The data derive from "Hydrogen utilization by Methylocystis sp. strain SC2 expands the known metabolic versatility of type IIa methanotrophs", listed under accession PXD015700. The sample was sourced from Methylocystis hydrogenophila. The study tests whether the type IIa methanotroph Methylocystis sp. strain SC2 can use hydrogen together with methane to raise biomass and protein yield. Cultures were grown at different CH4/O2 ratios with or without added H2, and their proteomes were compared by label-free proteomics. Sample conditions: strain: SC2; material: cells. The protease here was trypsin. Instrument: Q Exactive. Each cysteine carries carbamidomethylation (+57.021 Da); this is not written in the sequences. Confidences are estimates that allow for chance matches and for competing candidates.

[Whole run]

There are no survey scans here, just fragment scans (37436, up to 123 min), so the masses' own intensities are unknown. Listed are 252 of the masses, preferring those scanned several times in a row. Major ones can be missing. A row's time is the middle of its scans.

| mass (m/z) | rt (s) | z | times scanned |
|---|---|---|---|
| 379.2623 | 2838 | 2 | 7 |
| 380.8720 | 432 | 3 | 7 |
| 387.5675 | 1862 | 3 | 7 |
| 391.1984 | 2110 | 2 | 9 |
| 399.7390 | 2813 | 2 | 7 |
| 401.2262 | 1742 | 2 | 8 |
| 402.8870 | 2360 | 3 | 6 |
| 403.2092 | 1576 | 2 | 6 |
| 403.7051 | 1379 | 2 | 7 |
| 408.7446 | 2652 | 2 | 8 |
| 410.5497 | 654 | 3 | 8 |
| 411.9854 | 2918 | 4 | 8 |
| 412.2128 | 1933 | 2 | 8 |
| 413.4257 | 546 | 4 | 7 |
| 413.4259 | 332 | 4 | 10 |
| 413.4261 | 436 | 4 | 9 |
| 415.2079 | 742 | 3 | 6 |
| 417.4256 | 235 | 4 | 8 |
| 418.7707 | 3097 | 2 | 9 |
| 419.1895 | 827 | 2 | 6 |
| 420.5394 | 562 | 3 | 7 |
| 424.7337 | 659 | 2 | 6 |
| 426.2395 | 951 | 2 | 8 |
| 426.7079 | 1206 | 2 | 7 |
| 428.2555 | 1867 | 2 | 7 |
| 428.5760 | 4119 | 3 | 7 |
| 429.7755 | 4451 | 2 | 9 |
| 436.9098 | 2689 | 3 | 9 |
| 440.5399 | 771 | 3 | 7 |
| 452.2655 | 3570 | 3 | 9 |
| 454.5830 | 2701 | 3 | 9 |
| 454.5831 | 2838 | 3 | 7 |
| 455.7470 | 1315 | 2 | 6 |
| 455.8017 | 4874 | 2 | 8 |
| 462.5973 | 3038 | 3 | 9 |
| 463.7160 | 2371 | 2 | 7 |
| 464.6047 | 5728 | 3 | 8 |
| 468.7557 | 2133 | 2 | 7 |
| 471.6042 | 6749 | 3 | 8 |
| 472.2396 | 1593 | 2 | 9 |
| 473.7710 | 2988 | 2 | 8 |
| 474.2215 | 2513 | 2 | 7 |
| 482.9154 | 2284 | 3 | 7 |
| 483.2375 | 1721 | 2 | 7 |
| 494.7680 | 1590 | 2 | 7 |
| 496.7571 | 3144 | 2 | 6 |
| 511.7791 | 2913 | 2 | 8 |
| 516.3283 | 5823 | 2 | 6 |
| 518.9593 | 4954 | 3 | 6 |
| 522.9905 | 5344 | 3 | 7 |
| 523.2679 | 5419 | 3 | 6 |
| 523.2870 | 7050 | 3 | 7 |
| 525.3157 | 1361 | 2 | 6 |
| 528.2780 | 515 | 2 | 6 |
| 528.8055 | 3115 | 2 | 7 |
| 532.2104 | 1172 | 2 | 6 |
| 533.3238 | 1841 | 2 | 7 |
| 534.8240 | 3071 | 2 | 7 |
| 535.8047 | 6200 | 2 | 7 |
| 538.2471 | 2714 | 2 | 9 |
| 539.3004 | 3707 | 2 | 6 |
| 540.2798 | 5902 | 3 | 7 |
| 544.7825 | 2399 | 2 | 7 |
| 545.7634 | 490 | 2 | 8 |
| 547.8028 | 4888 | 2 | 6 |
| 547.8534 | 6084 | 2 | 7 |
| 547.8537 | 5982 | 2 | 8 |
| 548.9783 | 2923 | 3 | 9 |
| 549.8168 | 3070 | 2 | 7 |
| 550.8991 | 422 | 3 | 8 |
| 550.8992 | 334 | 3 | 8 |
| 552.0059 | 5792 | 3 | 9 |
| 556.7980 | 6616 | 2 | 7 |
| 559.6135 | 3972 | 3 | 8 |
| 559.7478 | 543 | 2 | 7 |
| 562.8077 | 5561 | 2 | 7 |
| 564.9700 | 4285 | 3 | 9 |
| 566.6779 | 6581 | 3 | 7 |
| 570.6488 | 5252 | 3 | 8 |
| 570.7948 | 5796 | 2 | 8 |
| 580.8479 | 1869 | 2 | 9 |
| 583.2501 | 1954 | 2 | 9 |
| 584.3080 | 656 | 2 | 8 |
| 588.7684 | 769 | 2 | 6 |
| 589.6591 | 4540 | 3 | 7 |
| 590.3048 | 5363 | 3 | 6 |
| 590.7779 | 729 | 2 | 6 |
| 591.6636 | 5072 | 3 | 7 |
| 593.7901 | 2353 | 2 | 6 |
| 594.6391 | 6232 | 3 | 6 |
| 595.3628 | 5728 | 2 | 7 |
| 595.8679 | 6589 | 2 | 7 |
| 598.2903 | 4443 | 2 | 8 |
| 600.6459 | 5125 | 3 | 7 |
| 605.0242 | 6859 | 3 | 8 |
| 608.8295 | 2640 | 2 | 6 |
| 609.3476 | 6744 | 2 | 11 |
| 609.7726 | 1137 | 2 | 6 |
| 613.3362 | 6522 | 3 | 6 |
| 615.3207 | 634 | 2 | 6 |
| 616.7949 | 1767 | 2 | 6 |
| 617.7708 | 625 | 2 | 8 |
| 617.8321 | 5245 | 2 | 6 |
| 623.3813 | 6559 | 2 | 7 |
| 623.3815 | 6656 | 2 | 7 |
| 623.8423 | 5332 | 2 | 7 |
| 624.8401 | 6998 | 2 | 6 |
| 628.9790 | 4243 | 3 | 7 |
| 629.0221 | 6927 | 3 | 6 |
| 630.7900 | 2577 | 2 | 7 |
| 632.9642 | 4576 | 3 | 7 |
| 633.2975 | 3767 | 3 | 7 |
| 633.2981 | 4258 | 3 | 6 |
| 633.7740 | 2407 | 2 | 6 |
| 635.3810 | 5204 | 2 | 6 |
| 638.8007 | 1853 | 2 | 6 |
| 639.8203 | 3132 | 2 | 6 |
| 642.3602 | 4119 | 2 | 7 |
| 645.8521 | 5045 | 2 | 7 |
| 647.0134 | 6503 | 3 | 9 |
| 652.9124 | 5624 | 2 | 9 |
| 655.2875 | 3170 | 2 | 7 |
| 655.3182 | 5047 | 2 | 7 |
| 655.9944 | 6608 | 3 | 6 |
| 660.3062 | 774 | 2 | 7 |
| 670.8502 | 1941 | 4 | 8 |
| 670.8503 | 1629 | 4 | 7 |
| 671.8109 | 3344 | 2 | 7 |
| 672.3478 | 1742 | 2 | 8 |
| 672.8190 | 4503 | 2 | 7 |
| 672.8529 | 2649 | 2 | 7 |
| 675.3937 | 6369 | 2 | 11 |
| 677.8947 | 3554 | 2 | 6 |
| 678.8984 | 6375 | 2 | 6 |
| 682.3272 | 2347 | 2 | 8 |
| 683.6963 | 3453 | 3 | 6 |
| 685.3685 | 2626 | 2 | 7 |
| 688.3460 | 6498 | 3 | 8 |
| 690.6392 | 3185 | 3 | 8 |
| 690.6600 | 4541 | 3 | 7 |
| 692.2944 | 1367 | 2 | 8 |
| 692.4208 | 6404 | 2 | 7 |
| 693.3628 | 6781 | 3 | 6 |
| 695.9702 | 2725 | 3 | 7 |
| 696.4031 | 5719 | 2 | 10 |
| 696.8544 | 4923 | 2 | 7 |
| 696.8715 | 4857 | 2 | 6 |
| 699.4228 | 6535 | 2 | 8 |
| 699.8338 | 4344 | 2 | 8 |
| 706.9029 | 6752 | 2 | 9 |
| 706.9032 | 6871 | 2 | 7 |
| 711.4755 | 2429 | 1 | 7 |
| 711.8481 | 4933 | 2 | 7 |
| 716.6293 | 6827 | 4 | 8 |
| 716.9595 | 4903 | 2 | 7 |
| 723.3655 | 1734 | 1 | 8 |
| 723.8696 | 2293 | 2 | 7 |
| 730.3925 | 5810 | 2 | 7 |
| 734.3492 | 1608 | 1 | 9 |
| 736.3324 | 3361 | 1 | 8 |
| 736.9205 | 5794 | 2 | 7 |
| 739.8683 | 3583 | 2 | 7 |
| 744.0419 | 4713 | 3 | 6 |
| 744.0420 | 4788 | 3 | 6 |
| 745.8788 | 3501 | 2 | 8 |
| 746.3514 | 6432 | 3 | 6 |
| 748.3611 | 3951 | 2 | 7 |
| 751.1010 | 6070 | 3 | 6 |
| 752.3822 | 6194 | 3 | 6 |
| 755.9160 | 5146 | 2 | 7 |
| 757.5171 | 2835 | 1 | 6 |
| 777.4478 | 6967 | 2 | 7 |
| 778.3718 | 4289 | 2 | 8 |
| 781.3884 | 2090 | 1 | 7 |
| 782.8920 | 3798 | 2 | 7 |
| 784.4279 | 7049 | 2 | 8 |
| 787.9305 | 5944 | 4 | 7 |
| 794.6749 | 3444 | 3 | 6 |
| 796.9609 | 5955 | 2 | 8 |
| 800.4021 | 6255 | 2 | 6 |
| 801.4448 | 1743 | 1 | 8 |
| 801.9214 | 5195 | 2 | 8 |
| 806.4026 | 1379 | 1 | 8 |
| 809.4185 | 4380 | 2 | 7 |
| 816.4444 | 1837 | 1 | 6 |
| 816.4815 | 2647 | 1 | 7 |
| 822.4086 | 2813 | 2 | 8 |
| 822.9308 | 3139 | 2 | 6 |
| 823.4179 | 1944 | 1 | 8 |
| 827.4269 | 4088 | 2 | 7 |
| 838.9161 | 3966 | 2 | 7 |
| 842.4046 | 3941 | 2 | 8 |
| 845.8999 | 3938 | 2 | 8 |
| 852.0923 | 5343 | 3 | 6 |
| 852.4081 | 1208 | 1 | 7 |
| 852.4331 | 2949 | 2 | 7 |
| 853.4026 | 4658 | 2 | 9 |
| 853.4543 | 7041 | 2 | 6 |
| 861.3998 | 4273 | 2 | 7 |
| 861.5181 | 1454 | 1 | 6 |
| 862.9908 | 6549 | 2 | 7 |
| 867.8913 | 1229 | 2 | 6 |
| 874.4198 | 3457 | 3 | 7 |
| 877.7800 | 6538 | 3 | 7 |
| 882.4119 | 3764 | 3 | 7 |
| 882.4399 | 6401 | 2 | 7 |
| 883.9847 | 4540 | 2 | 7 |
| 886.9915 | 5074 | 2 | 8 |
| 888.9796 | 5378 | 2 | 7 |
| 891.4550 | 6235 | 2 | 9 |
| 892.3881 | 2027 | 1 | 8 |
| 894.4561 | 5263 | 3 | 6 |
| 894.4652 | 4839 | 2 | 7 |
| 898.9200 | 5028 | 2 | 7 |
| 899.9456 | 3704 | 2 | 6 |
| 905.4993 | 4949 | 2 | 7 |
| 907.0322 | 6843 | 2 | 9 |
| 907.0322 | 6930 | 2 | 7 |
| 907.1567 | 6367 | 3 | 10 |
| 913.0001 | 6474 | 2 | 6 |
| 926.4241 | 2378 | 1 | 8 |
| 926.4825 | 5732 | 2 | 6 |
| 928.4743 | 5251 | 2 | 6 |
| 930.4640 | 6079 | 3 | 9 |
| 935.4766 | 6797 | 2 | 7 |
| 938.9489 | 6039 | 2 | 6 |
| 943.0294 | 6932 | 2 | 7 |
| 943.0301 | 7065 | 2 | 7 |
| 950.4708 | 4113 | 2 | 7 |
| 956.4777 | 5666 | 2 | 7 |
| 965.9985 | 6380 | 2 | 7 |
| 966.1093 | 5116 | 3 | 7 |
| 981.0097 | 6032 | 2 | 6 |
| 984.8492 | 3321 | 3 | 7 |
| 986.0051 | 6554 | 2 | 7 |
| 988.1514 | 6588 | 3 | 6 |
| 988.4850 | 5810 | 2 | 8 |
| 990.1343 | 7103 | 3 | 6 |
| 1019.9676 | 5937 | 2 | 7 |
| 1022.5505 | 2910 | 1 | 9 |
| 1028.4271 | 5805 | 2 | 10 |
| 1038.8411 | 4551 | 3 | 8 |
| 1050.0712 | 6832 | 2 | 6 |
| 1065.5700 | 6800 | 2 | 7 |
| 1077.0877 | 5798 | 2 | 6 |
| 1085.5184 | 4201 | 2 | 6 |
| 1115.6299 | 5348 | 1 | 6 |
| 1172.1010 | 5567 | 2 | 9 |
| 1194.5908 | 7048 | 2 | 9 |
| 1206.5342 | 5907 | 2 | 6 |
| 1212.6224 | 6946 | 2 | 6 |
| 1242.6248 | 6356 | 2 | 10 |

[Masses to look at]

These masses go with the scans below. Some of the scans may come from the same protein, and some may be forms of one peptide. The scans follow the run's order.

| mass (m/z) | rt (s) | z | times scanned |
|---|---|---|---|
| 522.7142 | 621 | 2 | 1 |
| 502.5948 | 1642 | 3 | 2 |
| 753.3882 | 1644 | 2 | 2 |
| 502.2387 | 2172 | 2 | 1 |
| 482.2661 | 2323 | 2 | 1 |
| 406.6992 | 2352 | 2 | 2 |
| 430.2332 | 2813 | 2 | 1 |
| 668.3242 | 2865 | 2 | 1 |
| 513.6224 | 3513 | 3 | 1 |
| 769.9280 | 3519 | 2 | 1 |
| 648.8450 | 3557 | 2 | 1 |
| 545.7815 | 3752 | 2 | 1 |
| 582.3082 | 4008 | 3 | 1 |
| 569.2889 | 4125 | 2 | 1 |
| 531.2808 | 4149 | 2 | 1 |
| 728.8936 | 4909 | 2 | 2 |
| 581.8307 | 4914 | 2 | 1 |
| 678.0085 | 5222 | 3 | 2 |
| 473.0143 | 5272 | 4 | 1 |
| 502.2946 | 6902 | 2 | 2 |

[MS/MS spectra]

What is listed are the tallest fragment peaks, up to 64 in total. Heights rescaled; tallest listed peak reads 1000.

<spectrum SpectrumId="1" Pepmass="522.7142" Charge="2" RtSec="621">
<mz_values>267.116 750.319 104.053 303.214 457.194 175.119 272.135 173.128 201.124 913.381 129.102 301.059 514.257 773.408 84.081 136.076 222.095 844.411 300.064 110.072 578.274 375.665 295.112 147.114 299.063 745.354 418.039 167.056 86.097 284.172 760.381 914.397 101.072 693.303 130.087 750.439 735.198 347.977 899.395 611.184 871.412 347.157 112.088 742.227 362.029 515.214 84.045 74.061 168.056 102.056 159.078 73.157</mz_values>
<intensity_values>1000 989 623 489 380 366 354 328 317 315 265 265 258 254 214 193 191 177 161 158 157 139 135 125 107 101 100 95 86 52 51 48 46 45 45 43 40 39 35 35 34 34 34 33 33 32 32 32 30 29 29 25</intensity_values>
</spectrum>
Suggested sequence: MYGDCDKR
Assignment confidence: almost certain
From: M15 family metallopeptidase (F7D13_08965, A0ABX6EJN6, Methylocystis rosea)
Marked peaks:
| m/z | ion |
|---|---|
| 84.081 | K-NH3 immonium |
| 104.053 | M immonium |
| 112.088 | R-NH3 immonium |
| 136.076 | Y immonium |
| 175.119 | y1 |
| 267.116 | a2 |
| 295.112 | b2 |
| 303.214 | y2 |
| 347.157 | y5²⁺ |
| 375.665 | y6²⁺ |
| 457.194 | y7²⁺ |
| 578.274 | y4 |
| 693.303 | y5 |
| 742.227 | b6 |
| 750.319 | y6 |
| 913.381 | y7 |

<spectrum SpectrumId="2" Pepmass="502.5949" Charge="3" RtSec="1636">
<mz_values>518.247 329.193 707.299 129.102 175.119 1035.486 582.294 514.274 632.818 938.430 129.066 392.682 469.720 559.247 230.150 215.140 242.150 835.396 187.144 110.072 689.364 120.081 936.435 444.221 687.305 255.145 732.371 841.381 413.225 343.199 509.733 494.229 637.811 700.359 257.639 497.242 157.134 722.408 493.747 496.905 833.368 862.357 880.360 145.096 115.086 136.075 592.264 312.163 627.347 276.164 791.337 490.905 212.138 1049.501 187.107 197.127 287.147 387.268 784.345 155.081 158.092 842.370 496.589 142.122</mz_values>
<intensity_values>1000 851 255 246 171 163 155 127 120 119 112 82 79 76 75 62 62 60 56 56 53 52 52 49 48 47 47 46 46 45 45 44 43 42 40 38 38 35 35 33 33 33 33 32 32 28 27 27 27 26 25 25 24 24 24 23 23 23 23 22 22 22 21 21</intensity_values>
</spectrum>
Suggested sequence: GALTKPPGPQDDPGR
Assignment confidence: almost certain
From: M15 family metallopeptidase (F7D13_08965, A0ABX6EJN6, Methylocystis rosea)
Marked peaks:
| m/z | ion |
|---|---|
| 129.066 | b2 |
| 155.081 | int PG |
| 158.092 | y1-NH3 |
| 175.119 | y1 |
| 187.144 | int LT-CO |
| 197.127 | int LT-H2O |
| 212.138 | int TK-H2O |
| 215.140 | int LT |
| 230.150 | int TK |
| 242.150 | b3 |
| 276.164 | b6-NH3²⁺ |
| 312.163 | y3-NH3 |
| 329.193 | y3 |
| 343.199 | b4 |
| 392.682 | y7²⁺ |
| 444.221 | y4 |
| 469.720 | y9²⁺ |
| 496.589 | precursor-H2O³⁺ |
| 509.733 | y10-NH3²⁺ |
| 518.247 | y10²⁺ |
| 559.247 | y5 |
| 582.294 | y11²⁺ |
| 632.818 | y12²⁺ |
| 687.305 | y6 |
| 689.364 | y13²⁺ |
| 841.381 | y8 |
| 938.430 | y9 |
| 1035.486 | y10 |

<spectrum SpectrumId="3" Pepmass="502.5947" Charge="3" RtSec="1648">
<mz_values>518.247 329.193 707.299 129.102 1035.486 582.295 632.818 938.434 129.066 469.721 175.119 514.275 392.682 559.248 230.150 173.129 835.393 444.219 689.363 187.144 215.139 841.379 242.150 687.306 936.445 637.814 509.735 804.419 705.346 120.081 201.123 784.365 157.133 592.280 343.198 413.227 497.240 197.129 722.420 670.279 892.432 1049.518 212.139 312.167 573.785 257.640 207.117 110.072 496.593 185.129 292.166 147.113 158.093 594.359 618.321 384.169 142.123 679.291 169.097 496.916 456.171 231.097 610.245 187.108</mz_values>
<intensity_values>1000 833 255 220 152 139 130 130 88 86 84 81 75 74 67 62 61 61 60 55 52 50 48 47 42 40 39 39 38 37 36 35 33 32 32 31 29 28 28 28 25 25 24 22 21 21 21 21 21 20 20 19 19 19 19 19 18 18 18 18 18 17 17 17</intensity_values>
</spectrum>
Same precursor as scan 2 and at about the same time. Recurring here: scan 2's y8, y9, y9²⁺, y10, y10²⁺, y11²⁺, y12²⁺ and y13²⁺.
Suggested sequence: GALTKPPGPQDDPGR
Assignment confidence: almost certain
From: M15 family metallopeptidase (F7D13_08965, A0ABX6EJN6, Methylocystis rosea)
Marked peaks:
| m/z | ion |
|---|---|
| 129.066 | b2 |
| 157.133 | int AL-CO |
| 158.093 | y1-NH3 |
| 175.119 | y1 |
| 185.129 | int AL |
| 187.144 | int LT-CO |
| 197.129 | int LT-H2O |
| 212.139 | int TK-H2O |
| 215.139 | int LT |
| 230.150 | int TK |
| 242.150 | b3 |
| 312.167 | y3-NH3 |
| 329.193 | y3 |
| 343.198 | b4 |
| 384.169 | y7-NH3²⁺ |
| 392.682 | y7²⁺ |
| 444.219 | y4 |
| 456.171 | int PQDD |
| 469.721 | y9²⁺ |
| 496.593 | precursor-H2O³⁺ |
| 496.916 | precursor-NH3³⁺ |
| 509.735 | y10-NH3²⁺ |
| 518.247 | y10²⁺ |
| 559.248 | y5 |
| 573.785 | y11-NH3²⁺ |
| 582.295 | y11²⁺ |
| 610.245 | int PGPQDD |
| 632.818 | y12²⁺ |
| 670.279 | y6-NH3 |
| 687.306 | y6 |
| 689.363 | y13²⁺ |
| 722.420 | b8 |
| 784.365 | y7 |
| 841.379 | y8 |
| 938.434 | y9 |
| 1035.486 | y10 |

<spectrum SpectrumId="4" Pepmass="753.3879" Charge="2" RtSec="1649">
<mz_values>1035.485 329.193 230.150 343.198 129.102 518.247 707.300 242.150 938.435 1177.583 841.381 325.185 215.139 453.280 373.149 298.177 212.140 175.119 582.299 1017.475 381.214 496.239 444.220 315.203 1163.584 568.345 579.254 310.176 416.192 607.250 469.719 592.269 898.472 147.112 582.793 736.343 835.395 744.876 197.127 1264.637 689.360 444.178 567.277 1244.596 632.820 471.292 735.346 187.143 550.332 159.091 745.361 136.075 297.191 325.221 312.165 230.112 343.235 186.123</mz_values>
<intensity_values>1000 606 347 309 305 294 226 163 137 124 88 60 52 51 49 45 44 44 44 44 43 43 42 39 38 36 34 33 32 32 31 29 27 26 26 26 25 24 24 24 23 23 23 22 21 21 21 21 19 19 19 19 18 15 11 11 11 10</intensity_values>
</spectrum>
The same neutral mass as scan 3, at another charge and at about the same time. Recurring here: that scan's y8, y9, y9²⁺, y10, y10²⁺, y11²⁺, y12²⁺ and y13²⁺.
Suggested sequence: GALTKPPGPQDDPGR
Assignment confidence: almost certain
From: M15 family metallopeptidase (F7D13_08965, A0ABX6EJN6, Methylocystis rosea)
Marked peaks:
| m/z | ion |
|---|---|
| 175.119 | y1 |
| 187.143 | int LT-CO |
| 197.127 | int LT-H2O |
| 212.140 | int TK-H2O |
| 215.139 | int LT |
| 230.150 | int TK |
| 242.150 | b3 |
| 312.165 | y3-NH3 |
| 315.203 | a4 |
| 325.185 | b4-H2O |
| 325.221 | int LTK-H2O |
| 329.193 | y3 |
| 343.198 | b4 |
| 343.235 | int LTK |
| 444.220 | y4 |
| 453.280 | b5-H2O |
| 469.719 | y9²⁺ |
| 471.292 | b5 |
| 518.247 | y10²⁺ |
| 550.332 | b6-H2O |
| 568.345 | b6 |
| 582.299 | y11²⁺ |
| 592.269 | int PPGPQD |
| 632.820 | y12²⁺ |
| 689.360 | y13²⁺ |
| 744.876 | precursor-NH3²⁺ |
| 841.381 | y8 |
| 938.435 | y9 |
| 1017.475 | y10-H2O |
| 1035.485 | y10 |
| 1163.584 | y11 |
| 1177.583 | b12 |
| 1264.637 | y12 |

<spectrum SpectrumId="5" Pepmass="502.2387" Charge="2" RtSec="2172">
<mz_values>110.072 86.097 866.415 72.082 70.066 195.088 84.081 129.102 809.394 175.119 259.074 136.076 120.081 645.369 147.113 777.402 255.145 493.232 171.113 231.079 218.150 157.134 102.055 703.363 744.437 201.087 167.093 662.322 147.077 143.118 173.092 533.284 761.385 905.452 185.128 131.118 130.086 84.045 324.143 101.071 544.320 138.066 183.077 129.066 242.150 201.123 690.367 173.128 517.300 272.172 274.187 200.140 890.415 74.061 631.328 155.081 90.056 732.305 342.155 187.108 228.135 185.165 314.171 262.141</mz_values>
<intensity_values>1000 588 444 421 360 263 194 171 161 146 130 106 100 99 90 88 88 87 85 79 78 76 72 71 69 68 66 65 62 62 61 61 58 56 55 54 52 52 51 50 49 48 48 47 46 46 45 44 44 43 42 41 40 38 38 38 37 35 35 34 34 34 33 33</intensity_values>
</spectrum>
Suggested sequence: HGFENFPR
Assignment confidence: almost certain
From: D-alanyl-D-alanine dipeptidase (ddpX, A0ABX6EN75, Methylocystis rosea)
Marked peaks:
| m/z | ion |
|---|---|
| 70.066 | P immonium |
| 84.045 | E-H2O immonium |
| 102.055 | E immonium |
| 110.072 | H immonium |
| 120.081 | F immonium |
| 167.093 | a2 |
| 175.119 | y1 |
| 195.088 | b2 |
| 255.145 | y2-NH3 |
| 272.172 | y2 |
| 324.143 | b3-H2O |
| 342.155 | b3 |
| 493.232 | precursor-H2O²⁺ |
| 533.284 | y4 |
| 662.322 | y5 |
| 732.305 | b6 |
| 809.394 | y6 |
| 866.415 | y7 |

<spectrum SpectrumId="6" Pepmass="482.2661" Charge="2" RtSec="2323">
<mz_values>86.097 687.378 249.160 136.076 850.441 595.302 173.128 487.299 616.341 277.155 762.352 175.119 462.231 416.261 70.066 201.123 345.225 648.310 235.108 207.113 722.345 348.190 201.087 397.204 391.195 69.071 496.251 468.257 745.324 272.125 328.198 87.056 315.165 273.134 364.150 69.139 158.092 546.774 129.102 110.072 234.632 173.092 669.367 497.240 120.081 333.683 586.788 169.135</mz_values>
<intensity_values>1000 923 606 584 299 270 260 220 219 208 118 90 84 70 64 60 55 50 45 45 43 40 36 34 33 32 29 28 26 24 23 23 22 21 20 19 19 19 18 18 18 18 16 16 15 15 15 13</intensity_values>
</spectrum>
Suggested sequence: IYAEAAGLR
Assignment confidence: almost certain
From: DUF541 domain-containing protein (EHO51_05475, A0A3G8M2M9, Methylocystis rosea)
Marked peaks:
| m/z | ion |
|---|---|
| 86.097 | L/I immonium |
| 136.076 | Y immonium |
| 158.092 | y1-NH3 |
| 173.092 | int AE-CO |
| 175.119 | y1 |
| 201.087 | int AE |
| 207.113 | int YA-CO |
| 235.108 | int YA |
| 249.160 | a2 |
| 272.125 | int AEA |
| 277.155 | b2 |
| 328.198 | y3-NH3 |
| 345.225 | y3 |
| 348.190 | b3 |
| 364.150 | int YAE |
| 416.261 | y4 |
| 487.299 | y5 |
| 616.341 | y6 |
| 669.367 | y7-H2O |
| 687.378 | y7 |
| 850.441 | y8 |

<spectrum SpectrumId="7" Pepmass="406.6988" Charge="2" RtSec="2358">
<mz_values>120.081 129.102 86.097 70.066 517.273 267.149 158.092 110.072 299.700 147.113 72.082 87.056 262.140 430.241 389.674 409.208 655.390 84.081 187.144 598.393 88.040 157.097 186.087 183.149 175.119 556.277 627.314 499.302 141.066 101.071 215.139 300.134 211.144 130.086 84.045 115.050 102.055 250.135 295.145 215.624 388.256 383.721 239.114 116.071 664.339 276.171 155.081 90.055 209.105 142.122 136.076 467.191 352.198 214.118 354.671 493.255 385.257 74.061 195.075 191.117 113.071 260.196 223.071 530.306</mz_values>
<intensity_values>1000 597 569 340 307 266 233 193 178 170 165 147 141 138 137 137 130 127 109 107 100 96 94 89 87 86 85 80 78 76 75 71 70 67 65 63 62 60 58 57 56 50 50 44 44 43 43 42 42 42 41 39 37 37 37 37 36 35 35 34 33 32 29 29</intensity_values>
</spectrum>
Suggested sequence: NAAFFDK
Assignment confidence: almost certain
From: M15 family metallopeptidase (F7D13_08965, A0ABX6EJN6, Methylocystis rosea)
Marked peaks:
| m/z | ion |
|---|---|
| 84.081 | K-NH3 immonium |
| 87.056 | a1 |
| 88.040 | D immonium |
| 120.081 | F immonium |
| 129.102 | y1-H2O |
| 130.086 | y1-NH3 |
| 147.113 | y1 |
| 158.092 | a2 |
| 186.087 | b2 |
| 239.114 | b3-H2O |
| 262.140 | y2 |
| 409.208 | y3 |
| 556.277 | y4 |
| 627.314 | y5 |

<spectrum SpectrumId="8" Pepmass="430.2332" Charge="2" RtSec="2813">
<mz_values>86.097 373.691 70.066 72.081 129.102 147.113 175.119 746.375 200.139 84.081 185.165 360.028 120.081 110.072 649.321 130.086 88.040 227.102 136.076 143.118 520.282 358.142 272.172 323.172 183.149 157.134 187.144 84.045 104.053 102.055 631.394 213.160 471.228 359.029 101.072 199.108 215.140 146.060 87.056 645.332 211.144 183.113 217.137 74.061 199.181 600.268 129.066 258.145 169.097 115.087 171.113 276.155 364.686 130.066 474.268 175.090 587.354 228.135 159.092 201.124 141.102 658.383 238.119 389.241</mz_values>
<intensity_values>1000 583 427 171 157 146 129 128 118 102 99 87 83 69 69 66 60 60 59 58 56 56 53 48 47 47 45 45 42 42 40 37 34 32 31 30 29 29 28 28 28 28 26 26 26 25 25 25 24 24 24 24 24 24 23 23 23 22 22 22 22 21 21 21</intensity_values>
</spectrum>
Suggested sequence: LPEMLEK
Assignment confidence: almost certain
From: ChbG/HpnK family deacetylase (EHO51_06200, A0A3G8M356, Methylocystis rosea)
Marked peaks:
| m/z | ion |
|---|---|
| 70.066 | P immonium |
| 84.045 | E-H2O immonium |
| 84.081 | K-NH3 immonium |
| 86.097 | L/I immonium |
| 102.055 | E immonium |
| 104.053 | M immonium |
| 129.102 | y1-H2O |
| 130.086 | y1-NH3 |
| 147.113 | y1 |
| 183.149 | a2 |
| 199.108 | int PE-CO |
| 211.144 | b2 |
| 227.102 | int PE |
| 258.145 | y2-H2O |
| 276.155 | y2 |
| 358.142 | int PEM |
| 364.686 | y6-H2O²⁺ |
| 373.691 | y6²⁺ |
| 389.241 | y3 |
| 471.228 | b4 |
| 520.282 | y4 |
| 600.268 | int PEMLE |
| 649.321 | y5 |
| 746.375 | y6 |

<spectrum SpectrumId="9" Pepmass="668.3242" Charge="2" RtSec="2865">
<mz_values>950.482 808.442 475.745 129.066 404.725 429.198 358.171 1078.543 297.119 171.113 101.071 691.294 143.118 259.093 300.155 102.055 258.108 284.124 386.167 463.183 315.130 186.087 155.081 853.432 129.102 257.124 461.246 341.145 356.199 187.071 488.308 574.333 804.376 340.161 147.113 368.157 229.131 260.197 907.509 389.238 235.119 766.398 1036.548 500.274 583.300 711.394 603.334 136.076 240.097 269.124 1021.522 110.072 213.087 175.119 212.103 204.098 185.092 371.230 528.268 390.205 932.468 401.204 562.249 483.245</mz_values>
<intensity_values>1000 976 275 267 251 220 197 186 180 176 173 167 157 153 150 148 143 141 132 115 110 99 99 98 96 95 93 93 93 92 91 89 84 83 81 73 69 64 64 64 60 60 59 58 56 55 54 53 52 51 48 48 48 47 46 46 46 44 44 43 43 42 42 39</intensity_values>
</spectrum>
Suggested sequence: unidentified

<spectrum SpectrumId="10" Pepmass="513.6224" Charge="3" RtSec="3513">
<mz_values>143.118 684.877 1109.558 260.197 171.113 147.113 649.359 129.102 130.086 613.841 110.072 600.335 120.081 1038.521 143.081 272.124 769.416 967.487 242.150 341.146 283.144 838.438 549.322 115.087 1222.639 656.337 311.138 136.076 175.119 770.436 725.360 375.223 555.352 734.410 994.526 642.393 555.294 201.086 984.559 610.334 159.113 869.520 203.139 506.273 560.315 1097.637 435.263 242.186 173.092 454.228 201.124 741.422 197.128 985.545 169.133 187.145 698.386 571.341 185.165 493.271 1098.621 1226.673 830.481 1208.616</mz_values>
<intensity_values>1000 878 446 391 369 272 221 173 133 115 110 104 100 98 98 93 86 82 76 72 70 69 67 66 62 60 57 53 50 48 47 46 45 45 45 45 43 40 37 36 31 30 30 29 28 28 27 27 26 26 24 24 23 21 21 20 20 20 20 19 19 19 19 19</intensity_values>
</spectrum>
Suggested sequence: AVAAEIDRLPQDIK
Assignment confidence: almost certain
From: M15 family metallopeptidase (F7D13_08965, A0ABX6EJN6, Methylocystis rosea)
Marked peaks:
| m/z | ion |
|---|---|
| 115.087 | int AA-CO |
| 129.102 | y1-H2O |
| 130.086 | y1-NH3 |
| 143.081 | int AA |
| 143.118 | a2 |
| 147.113 | y1 |
| 171.113 | b2 |
| 173.092 | int AE-CO |
| 201.086 | int AE |
| 242.150 | b3 |
| 242.186 | y2-H2O |
| 260.197 | y2 |
| 272.124 | int AAE |
| 341.146 | int PQD |
| 375.223 | y3 |
| 435.263 | y7²⁺ |
| 454.228 | int LPQD |
| 549.322 | y9²⁺ |
| 600.335 | y5 |
| 613.841 | y10²⁺ |
| 649.359 | y11²⁺ |
| 684.877 | y12²⁺ |
| 734.410 | y13²⁺ |
| 869.520 | y7 |
| 1097.637 | y9 |
| 1226.673 | y10 |

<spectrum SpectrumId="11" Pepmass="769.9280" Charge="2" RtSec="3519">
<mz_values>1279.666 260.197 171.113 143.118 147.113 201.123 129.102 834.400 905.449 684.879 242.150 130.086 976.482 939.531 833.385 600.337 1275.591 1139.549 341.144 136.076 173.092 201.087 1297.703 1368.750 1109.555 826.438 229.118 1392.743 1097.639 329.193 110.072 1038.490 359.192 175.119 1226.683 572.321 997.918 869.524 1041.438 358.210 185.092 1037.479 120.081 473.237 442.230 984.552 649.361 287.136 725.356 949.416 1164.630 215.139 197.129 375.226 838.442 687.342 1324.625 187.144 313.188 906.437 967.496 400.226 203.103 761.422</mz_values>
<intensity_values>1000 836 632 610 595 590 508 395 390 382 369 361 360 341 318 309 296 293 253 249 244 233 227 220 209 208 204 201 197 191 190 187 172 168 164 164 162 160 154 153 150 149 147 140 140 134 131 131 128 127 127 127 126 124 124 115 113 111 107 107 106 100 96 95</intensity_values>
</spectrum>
Same neutral mass as scan 10, in a different charge state and at about the same time. Recurring here: scan 10's y2, y3, y5, y7, y9, y10, y11²⁺ and y12²⁺.
Suggested sequence: AVAAEIDRLPQDIK
Assignment confidence: almost certain
From: M15 family metallopeptidase (F7D13_08965, A0ABX6EJN6, Methylocystis rosea)
Marked peaks:
| m/z | ion |
|---|---|
| 129.102 | y1-H2O |
| 130.086 | y1-NH3 |
| 143.118 | a2 |
| 147.113 | y1 |
| 171.113 | b2 |
| 173.092 | int AE-CO |
| 201.087 | int AE |
| 201.123 | int ID-CO |
| 229.118 | int ID |
| 242.150 | b3 |
| 260.197 | y2 |
| 313.188 | b4 |
| 341.144 | int PQD |
| 375.226 | y3 |
| 442.230 | b5 |
| 600.337 | y5 |
| 649.361 | y11²⁺ |
| 684.879 | y12²⁺ |
| 761.422 | precursor-NH3²⁺ |
| 826.438 | b8 |
| 869.524 | y7 |
| 939.531 | b9 |
| 984.552 | y8 |
| 1097.639 | y9 |
| 1164.630 | b11 |
| 1226.683 | y10 |
| 1279.666 | b12 |
| 1297.703 | y11 |
| 1368.750 | y12 |
| 1392.743 | b13 |

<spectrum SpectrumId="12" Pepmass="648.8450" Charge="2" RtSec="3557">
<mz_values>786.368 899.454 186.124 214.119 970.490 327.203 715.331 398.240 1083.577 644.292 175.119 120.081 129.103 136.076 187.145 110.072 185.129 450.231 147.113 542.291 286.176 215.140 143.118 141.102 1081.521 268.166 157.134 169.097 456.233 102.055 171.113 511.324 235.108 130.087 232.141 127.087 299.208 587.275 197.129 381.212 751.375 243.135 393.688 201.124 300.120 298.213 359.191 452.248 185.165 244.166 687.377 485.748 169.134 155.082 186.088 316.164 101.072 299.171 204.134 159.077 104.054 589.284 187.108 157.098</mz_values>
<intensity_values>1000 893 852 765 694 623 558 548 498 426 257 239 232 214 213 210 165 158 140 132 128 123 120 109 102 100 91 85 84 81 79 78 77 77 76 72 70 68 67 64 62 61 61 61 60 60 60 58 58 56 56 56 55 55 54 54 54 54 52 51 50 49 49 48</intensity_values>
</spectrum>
Suggested sequence: NVLAIAAGMSHGR
Assignment confidence: almost certain
From: Glycerol-3-phosphate dehydrogenase [NAD(P)+] (gpsA, A0A3G8M3C1, Methylocystis rosea)
Marked peaks:
| m/z | ion |
|---|---|
| 104.054 | M immonium |
| 110.072 | H immonium |
| 157.134 | int LA-CO |
| 175.119 | y1 |
| 185.129 | int LA |
| 186.124 | a2 |
| 214.119 | b2 |
| 232.141 | y2 |
| 298.213 | int LAI |
| 299.208 | a3 |
| 327.203 | b3 |
| 381.212 | b4-NH3 |
| 393.688 | y8²⁺ |
| 398.240 | b4 |
| 450.231 | y9²⁺ |
| 456.233 | y4 |
| 485.748 | y10²⁺ |
| 511.324 | b5 |
| 542.291 | y11²⁺ |
| 587.275 | y5 |
| 644.292 | y6 |
| 715.331 | y7 |
| 786.368 | y8 |
| 899.454 | y9 |
| 970.490 | y10 |
| 1083.577 | y11 |

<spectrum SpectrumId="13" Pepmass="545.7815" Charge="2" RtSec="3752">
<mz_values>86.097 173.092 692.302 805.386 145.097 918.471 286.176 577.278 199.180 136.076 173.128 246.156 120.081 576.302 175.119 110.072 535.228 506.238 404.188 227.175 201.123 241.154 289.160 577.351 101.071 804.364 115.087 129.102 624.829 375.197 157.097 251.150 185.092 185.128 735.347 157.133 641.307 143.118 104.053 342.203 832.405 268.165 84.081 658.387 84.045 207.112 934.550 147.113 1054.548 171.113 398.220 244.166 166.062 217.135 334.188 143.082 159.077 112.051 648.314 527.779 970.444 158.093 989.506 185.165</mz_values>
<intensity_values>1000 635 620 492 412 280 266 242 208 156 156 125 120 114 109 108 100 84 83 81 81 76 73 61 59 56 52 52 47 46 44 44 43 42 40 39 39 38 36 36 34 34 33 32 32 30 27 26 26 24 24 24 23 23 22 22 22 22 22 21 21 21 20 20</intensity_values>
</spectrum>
Suggested sequence: TALLDAMEAR
Assignment confidence: almost certain
From: ChbG/HpnK family deacetylase (EHO51_06200, A0A3G8M356, Methylocystis rosea)
Marked peaks:
| m/z | ion |
|---|---|
| 84.045 | E-H2O immonium |
| 86.097 | L/I immonium |
| 104.053 | M immonium |
| 145.097 | a2 |
| 157.133 | int AL-CO |
| 158.093 | y1-NH3 |
| 173.092 | b2 |
| 175.119 | y1 |
| 185.128 | int AL |
| 199.180 | int LL-CO |
| 227.175 | int LL |
| 246.156 | y2 |
| 268.165 | b3-H2O |
| 286.176 | b3 |
| 342.203 | int LLD |
| 375.197 | y3 |
| 506.238 | y4 |
| 577.278 | y5 |
| 692.302 | y6 |
| 805.386 | y7 |
| 918.471 | y8 |
| 989.506 | y9 |

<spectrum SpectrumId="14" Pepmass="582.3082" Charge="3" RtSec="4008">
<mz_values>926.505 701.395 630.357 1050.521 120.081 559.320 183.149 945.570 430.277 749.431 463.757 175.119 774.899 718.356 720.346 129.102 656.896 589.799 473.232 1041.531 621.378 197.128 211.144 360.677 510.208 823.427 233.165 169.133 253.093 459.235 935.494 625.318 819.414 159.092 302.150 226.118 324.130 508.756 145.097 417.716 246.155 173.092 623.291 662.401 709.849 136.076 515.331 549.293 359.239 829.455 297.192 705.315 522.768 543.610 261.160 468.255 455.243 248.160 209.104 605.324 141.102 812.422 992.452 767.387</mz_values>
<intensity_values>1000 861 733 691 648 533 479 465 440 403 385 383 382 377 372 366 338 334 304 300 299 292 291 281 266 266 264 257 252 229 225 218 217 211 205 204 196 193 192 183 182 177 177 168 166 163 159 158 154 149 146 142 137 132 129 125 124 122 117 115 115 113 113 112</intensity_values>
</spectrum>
Suggested sequence: VPLWAHDPQAAEALAR
Assignment confidence: almost certain
From: Glycerol-3-phosphate dehydrogenase [NAD(P)+] (gpsA, A0A3G8M3C1, Methylocystis rosea)
Marked peaks:
| m/z | ion |
|---|---|
| 159.092 | W immonium |
| 169.133 | a2 |
| 175.119 | y1 |
| 183.149 | int PL-CO |
| 197.128 | b2 |
| 209.104 | int AH |
| 211.144 | int PL |
| 226.118 | int PQ |
| 246.155 | y2 |
| 253.093 | int HD |
| 324.130 | int AHD |
| 359.239 | y3 |
| 430.277 | y4 |
| 455.243 | y9-NH3²⁺ |
| 463.757 | y9²⁺ |
| 510.208 | int WAHD |
| 522.768 | b9²⁺ |
| 559.320 | y5 |
| 589.799 | y11²⁺ |
| 625.318 | y12²⁺ |
| 630.357 | y6 |
| 701.395 | y7 |
| 709.849 | y13-NH3²⁺ |
| 718.356 | y13²⁺ |
| 720.346 | int PLWAHD |
| 774.899 | y14²⁺ |
| 812.422 | y8-NH3 |
| 819.414 | b7 |
| 823.427 | y15²⁺ |
| 829.455 | y8 |
| 926.505 | y9 |
| 1041.531 | y10 |

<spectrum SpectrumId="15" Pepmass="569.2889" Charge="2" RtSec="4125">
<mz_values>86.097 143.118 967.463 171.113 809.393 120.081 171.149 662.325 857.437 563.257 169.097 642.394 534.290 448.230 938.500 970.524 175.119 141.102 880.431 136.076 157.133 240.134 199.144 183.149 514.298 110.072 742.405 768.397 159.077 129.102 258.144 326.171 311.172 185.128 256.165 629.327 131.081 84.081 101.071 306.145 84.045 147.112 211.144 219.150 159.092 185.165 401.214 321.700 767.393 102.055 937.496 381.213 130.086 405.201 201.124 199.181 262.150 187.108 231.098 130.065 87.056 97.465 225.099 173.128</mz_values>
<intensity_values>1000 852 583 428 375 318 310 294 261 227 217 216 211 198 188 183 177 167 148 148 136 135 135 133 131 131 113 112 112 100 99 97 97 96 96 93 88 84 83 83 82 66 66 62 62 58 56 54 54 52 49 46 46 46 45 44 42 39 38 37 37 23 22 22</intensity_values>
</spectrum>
Suggested sequence: AVSAFVDWSR
Assignment confidence: almost certain
From: D-alanyl-D-alanine dipeptidase (ddpX, A0ABX6EN75, Methylocystis rosea)
Marked peaks:
| m/z | ion |
|---|---|
| 120.081 | F immonium |
| 131.081 | int SA-CO |
| 143.118 | a2 |
| 159.077 | int SA |
| 159.092 | W immonium |
| 171.113 | b2 |
| 175.119 | y1 |
| 187.108 | int VS |
| 240.134 | b3-H2O |
| 258.144 | b3 |
| 262.150 | y2 |
| 306.145 | int SAF |
| 311.172 | b4-H2O |
| 405.201 | y6²⁺ |
| 448.230 | y3 |
| 563.257 | y4 |
| 662.325 | y5 |
| 809.393 | y6 |
| 880.431 | y7 |
| 967.463 | y8 |
Probable co-eluting peptide: APLDLDLPER/2 at m/z 569.81, with b2 169.097, y3 401.214, y4 514.298, y5 629.327, y6 742.405, y7 857.437, y8 970.524

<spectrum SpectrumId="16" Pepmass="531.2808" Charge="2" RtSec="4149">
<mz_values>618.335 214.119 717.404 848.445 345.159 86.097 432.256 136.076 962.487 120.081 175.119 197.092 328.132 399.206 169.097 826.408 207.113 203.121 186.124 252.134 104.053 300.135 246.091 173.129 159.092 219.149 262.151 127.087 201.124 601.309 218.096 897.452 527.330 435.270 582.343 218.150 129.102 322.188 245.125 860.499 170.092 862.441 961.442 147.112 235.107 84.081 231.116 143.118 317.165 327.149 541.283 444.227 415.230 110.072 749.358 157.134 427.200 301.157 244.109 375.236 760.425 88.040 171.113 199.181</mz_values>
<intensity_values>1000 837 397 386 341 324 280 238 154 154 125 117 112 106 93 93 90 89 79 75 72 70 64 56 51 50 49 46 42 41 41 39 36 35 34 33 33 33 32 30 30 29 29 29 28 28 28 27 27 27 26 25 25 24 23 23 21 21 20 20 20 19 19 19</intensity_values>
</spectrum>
Suggested sequence: VNMVWGLSR
Assignment confidence: almost certain
From: DUF541 domain-containing protein (EHO51_05475, A0A3G8M2M9, Methylocystis rosea)
Marked peaks:
| m/z | ion |
|---|---|
| 86.097 | L/I immonium |
| 104.053 | M immonium |
| 143.118 | int GL-CO |
| 159.092 | W immonium |
| 171.113 | int GL |
| 173.129 | int LS-CO |
| 175.119 | y1 |
| 186.124 | a2 |
| 197.092 | b2-NH3 |
| 201.124 | int LS |
| 203.121 | int MV-CO |
| 214.119 | b2 |
| 218.096 | int NM-CO |
| 231.116 | int MV |
| 244.109 | int WG |
| 245.125 | y2-NH3 |
| 246.091 | int NM |
| 262.151 | y2 |
| 301.157 | y5-NH3²⁺ |
| 317.165 | a3 |
| 327.149 | b3-H2O |
| 328.132 | b3-NH3 |
| 345.159 | b3 |
| 375.236 | y3 |
| 415.230 | y4-NH3 |
| 427.200 | b4-NH3 |
| 432.256 | y4 |
| 444.227 | b4 |
| 601.309 | y5-NH3 |
| 618.335 | y5 |
| 717.404 | y6 |
| 848.445 | y7 |
| 962.487 | y8 |

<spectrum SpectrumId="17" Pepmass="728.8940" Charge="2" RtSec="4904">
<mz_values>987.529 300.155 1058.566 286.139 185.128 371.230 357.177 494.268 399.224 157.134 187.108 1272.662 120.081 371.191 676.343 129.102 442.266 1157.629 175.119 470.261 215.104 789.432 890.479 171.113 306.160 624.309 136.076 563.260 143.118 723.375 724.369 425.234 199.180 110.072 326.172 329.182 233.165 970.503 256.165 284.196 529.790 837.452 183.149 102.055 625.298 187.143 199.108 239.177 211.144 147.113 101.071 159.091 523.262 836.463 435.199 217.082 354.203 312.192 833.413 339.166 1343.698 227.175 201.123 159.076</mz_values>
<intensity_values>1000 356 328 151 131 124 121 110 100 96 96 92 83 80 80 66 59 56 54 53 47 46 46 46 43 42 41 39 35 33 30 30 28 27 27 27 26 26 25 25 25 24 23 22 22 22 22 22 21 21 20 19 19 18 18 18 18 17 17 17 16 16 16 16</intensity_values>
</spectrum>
Suggested sequence: unassigned

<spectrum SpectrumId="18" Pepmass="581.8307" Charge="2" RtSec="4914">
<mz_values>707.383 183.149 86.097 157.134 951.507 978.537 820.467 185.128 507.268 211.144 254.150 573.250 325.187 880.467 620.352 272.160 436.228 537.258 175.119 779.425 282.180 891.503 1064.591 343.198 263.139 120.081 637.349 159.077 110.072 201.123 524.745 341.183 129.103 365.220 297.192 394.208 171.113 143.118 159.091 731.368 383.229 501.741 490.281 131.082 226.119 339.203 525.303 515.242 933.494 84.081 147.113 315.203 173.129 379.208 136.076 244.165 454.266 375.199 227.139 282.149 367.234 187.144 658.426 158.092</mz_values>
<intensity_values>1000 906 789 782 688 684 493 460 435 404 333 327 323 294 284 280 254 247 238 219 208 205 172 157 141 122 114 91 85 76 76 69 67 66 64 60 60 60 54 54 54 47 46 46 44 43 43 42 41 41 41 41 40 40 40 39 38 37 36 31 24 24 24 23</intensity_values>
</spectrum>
Suggested sequence: ALSALSLAGGFR
Assignment confidence: almost certain
From: ChbG/HpnK family deacetylase (EHO51_06200, A0A3G8M356, Methylocystis rosea)
Marked peaks:
| m/z | ion |
|---|---|
| 86.097 | L/I immonium |
| 120.081 | F immonium |
| 131.082 | int SA-CO |
| 157.134 | a2 |
| 158.092 | y1-NH3 |
| 159.077 | int SA |
| 173.129 | int LS-CO |
| 175.119 | y1 |
| 185.128 | b2 |
| 201.123 | int LS |
| 244.165 | a3 |
| 254.150 | b3-H2O |
| 272.160 | b3 |
| 315.203 | a4 |
| 325.187 | b4-H2O |
| 343.198 | b4 |
| 379.208 | y3 |
| 436.228 | y4 |
| 507.268 | y5 |
| 525.303 | b6-H2O |
| 620.352 | y6 |
| 707.383 | y7 |
| 820.467 | y8 |
| 891.503 | y9 |
| 978.537 | y10 |

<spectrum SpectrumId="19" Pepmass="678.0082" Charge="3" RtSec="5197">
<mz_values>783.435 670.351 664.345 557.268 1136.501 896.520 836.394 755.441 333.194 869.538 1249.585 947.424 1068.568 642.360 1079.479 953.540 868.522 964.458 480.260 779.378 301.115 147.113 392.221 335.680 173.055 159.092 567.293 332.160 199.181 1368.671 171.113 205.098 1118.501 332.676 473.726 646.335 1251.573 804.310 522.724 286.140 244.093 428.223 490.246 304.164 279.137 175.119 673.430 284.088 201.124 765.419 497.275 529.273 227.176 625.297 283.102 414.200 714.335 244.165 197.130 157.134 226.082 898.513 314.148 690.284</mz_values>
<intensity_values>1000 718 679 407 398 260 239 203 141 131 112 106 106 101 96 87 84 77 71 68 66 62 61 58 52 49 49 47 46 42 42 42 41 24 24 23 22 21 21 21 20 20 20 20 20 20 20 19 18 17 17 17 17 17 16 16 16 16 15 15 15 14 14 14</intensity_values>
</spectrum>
Suggested sequence: unidentified

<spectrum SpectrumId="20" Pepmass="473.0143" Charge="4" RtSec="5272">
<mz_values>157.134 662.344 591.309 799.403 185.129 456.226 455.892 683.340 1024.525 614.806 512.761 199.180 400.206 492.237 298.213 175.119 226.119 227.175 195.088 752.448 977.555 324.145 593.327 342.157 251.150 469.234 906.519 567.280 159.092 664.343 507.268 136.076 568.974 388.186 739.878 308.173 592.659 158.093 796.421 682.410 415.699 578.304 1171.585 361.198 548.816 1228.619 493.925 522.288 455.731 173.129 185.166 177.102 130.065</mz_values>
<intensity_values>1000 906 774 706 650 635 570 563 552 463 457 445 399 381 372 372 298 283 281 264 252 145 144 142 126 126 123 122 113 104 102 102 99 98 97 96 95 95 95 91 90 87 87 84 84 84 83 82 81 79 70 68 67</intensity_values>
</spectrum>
Suggested sequence: LALLLHGFPQHAVMWR
Assignment confidence: almost certain
From: Alpha/beta hydrolase (F7D13_14885, A0ABX6ELH1, Methylocystis rosea)
Marked peaks:
| m/z | ion |
|---|---|
| 157.134 | a2 |
| 158.093 | y1-NH3 |
| 159.092 | W immonium |
| 175.119 | y1 |
| 185.129 | b2 |
| 195.088 | int HG |
| 199.180 | int LL-CO |
| 226.119 | int PQ |
| 227.175 | int LL |
| 251.150 | int LH |
| 298.213 | b3 |
| 308.173 | int LHG |
| 342.157 | int HGF |
| 361.198 | y2 |
| 400.206 | y6²⁺ |
| 455.892 | y11³⁺ |
| 456.226 | y11³⁺ 13C |
| 492.237 | y3 |
| 512.761 | y8²⁺ |
| 568.974 | y14³⁺ |
| 591.309 | y4 |
| 592.659 | y15³⁺ |
| 614.806 | y10²⁺ |
| 662.344 | y5 |
| 683.340 | y11²⁺ |
| 739.878 | y12²⁺ |
| 796.421 | y13²⁺ |
| 799.403 | y6 |
| 1024.525 | y8 |
| 1171.585 | y9 |
| 1228.619 | y10 |

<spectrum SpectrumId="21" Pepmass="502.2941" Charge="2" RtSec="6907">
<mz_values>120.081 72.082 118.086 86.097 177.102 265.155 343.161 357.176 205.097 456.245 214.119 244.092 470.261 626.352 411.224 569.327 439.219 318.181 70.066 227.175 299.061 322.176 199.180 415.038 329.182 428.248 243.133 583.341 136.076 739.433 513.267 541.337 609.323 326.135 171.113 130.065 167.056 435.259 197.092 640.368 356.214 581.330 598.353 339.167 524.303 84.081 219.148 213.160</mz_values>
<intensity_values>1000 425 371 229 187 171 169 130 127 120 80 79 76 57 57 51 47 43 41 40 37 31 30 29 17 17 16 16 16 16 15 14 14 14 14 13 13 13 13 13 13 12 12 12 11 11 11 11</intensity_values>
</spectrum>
Suggested sequence: VNELILGFV
Assignment confidence: almost certain
From: Alpha/beta hydrolase (F7D13_14885, A0ABX6ELH1, Methylocystis rosea)
Marked peaks:
| m/z | ion |
|---|---|
| 72.082 | V immonium |
| 86.097 | L/I immonium |
| 118.086 | y1 |
| 120.081 | F immonium |
| 171.113 | int LG |
| 177.102 | int GF-CO |
| 197.092 | b2-NH3 |
| 199.180 | int LI-CO |
| 205.097 | int GF |
| 214.119 | b2 |
| 227.175 | int LI |
| 243.133 | int EL |
| 244.092 | int NE |
| 265.155 | y2 |
| 318.181 | int LGF |
| 322.176 | y3 |
| 326.135 | b3-NH3 |
| 339.167 | int NEL-H2O |
| 343.161 | b3 |
| 357.176 | int NEL |
| 428.248 | a4 |
| 435.259 | y4 |
| 439.219 | b4-NH3 |
| 456.245 | b4 |
| 470.261 | int NELI |
| 541.337 | a5 |
| 569.327 | b5 |
| 739.433 | b7 |

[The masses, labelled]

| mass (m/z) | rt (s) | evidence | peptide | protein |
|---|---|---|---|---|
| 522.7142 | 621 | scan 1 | MYGDCDKR | M15 family metallopeptidase (A0ABX6EJN6) |
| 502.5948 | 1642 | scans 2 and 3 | GALTKPPGPQDDPGR | M15 family metallopeptidase (A0ABX6EJN6) |
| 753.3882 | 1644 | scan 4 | GALTKPPGPQDDPGR | M15 family metallopeptidase (A0ABX6EJN6) |
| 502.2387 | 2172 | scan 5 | HGFENFPR | ddpX |
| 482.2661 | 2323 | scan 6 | IYAEAAGLR | DUF541 domain-containing protein (A0A3G8M2M9) |
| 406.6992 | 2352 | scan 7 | NAAFFDK | M15 family metallopeptidase (A0ABX6EJN6) |
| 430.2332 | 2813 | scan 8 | LPEMLEK | ChbG/HpnK family deacetylase (A0A3G8M356) |
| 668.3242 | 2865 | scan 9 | unknown | - |
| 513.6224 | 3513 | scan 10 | AVAAEIDRLPQDIK | M15 family metallopeptidase (A0ABX6EJN6) |
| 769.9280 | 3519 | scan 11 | AVAAEIDRLPQDIK | M15 family metallopeptidase (A0ABX6EJN6) |
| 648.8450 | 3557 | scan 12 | NVLAIAAGMSHGR | gpsA |
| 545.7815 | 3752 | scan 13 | TALLDAMEAR | ChbG/HpnK family deacetylase (A0A3G8M356) |
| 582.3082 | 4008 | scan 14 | VPLWAHDPQAAEALAR | gpsA |
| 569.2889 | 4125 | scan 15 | AVSAFVDWSR | ddpX |
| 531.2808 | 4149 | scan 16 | VNMVWGLSR | DUF541 domain-containing protein (A0A3G8M2M9) |
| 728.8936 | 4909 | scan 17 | unknown | - |
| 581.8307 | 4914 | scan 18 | ALSALSLAGGFR | ChbG/HpnK family deacetylase (A0A3G8M356) |
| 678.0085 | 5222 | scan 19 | unknown | - |
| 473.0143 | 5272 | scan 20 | LALLLHGFPQHAVMWR | Alpha/beta hydrolase (A0ABX6ELH1) |
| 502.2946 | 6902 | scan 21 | VNELILGFV | Alpha/beta hydrolase (A0ABX6ELH1) |

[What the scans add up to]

- Scans 1, 2, 3, 4, 7, 10 and 11: 4 peptides of M15 family metallopeptidase (F7D13_08965, A0ABX6EJN6, Methylocystis rosea). These scans cover residues 80-94, 97-111 and 141-154 of its 248 residues.
- Scans 5 and 15: 2 peptides of D-alanyl-D-alanine dipeptidase (ddpX, A0ABX6EN75, Methylocystis rosea). These scans cover residues 96-105 and 186-193 of its 214 residues.
- Scans 6 and 16: 2 peptides of DUF541 domain-containing protein (EHO51_05475, A0A3G8M2M9, Methylocystis rosea). These scans cover residues 178-186 and 232-240 of its 240 residues.
- Scans 8, 13 and 18: 3 peptides of ChbG/HpnK family deacetylase (EHO51_06200, A0A3G8M356, Methylocystis rosea). These scans cover residues 141-150, 178-189 and 265-271 of its 294 residues.
- Scans 12 and 14: 2 peptides of Glycerol-3-phosphate dehydrogenase [NAD(P)+] (gpsA, A0A3G8M3C1, Methylocystis rosea). These scans cover residues 29-44 and 191-203 of its 329 residues.
- Scans 20 and 21: 2 peptides of Alpha/beta hydrolase (F7D13_14885, A0ABX6ELH1, Methylocystis rosea). These scans cover residues 34-49 and 284-292 of its 292 residues.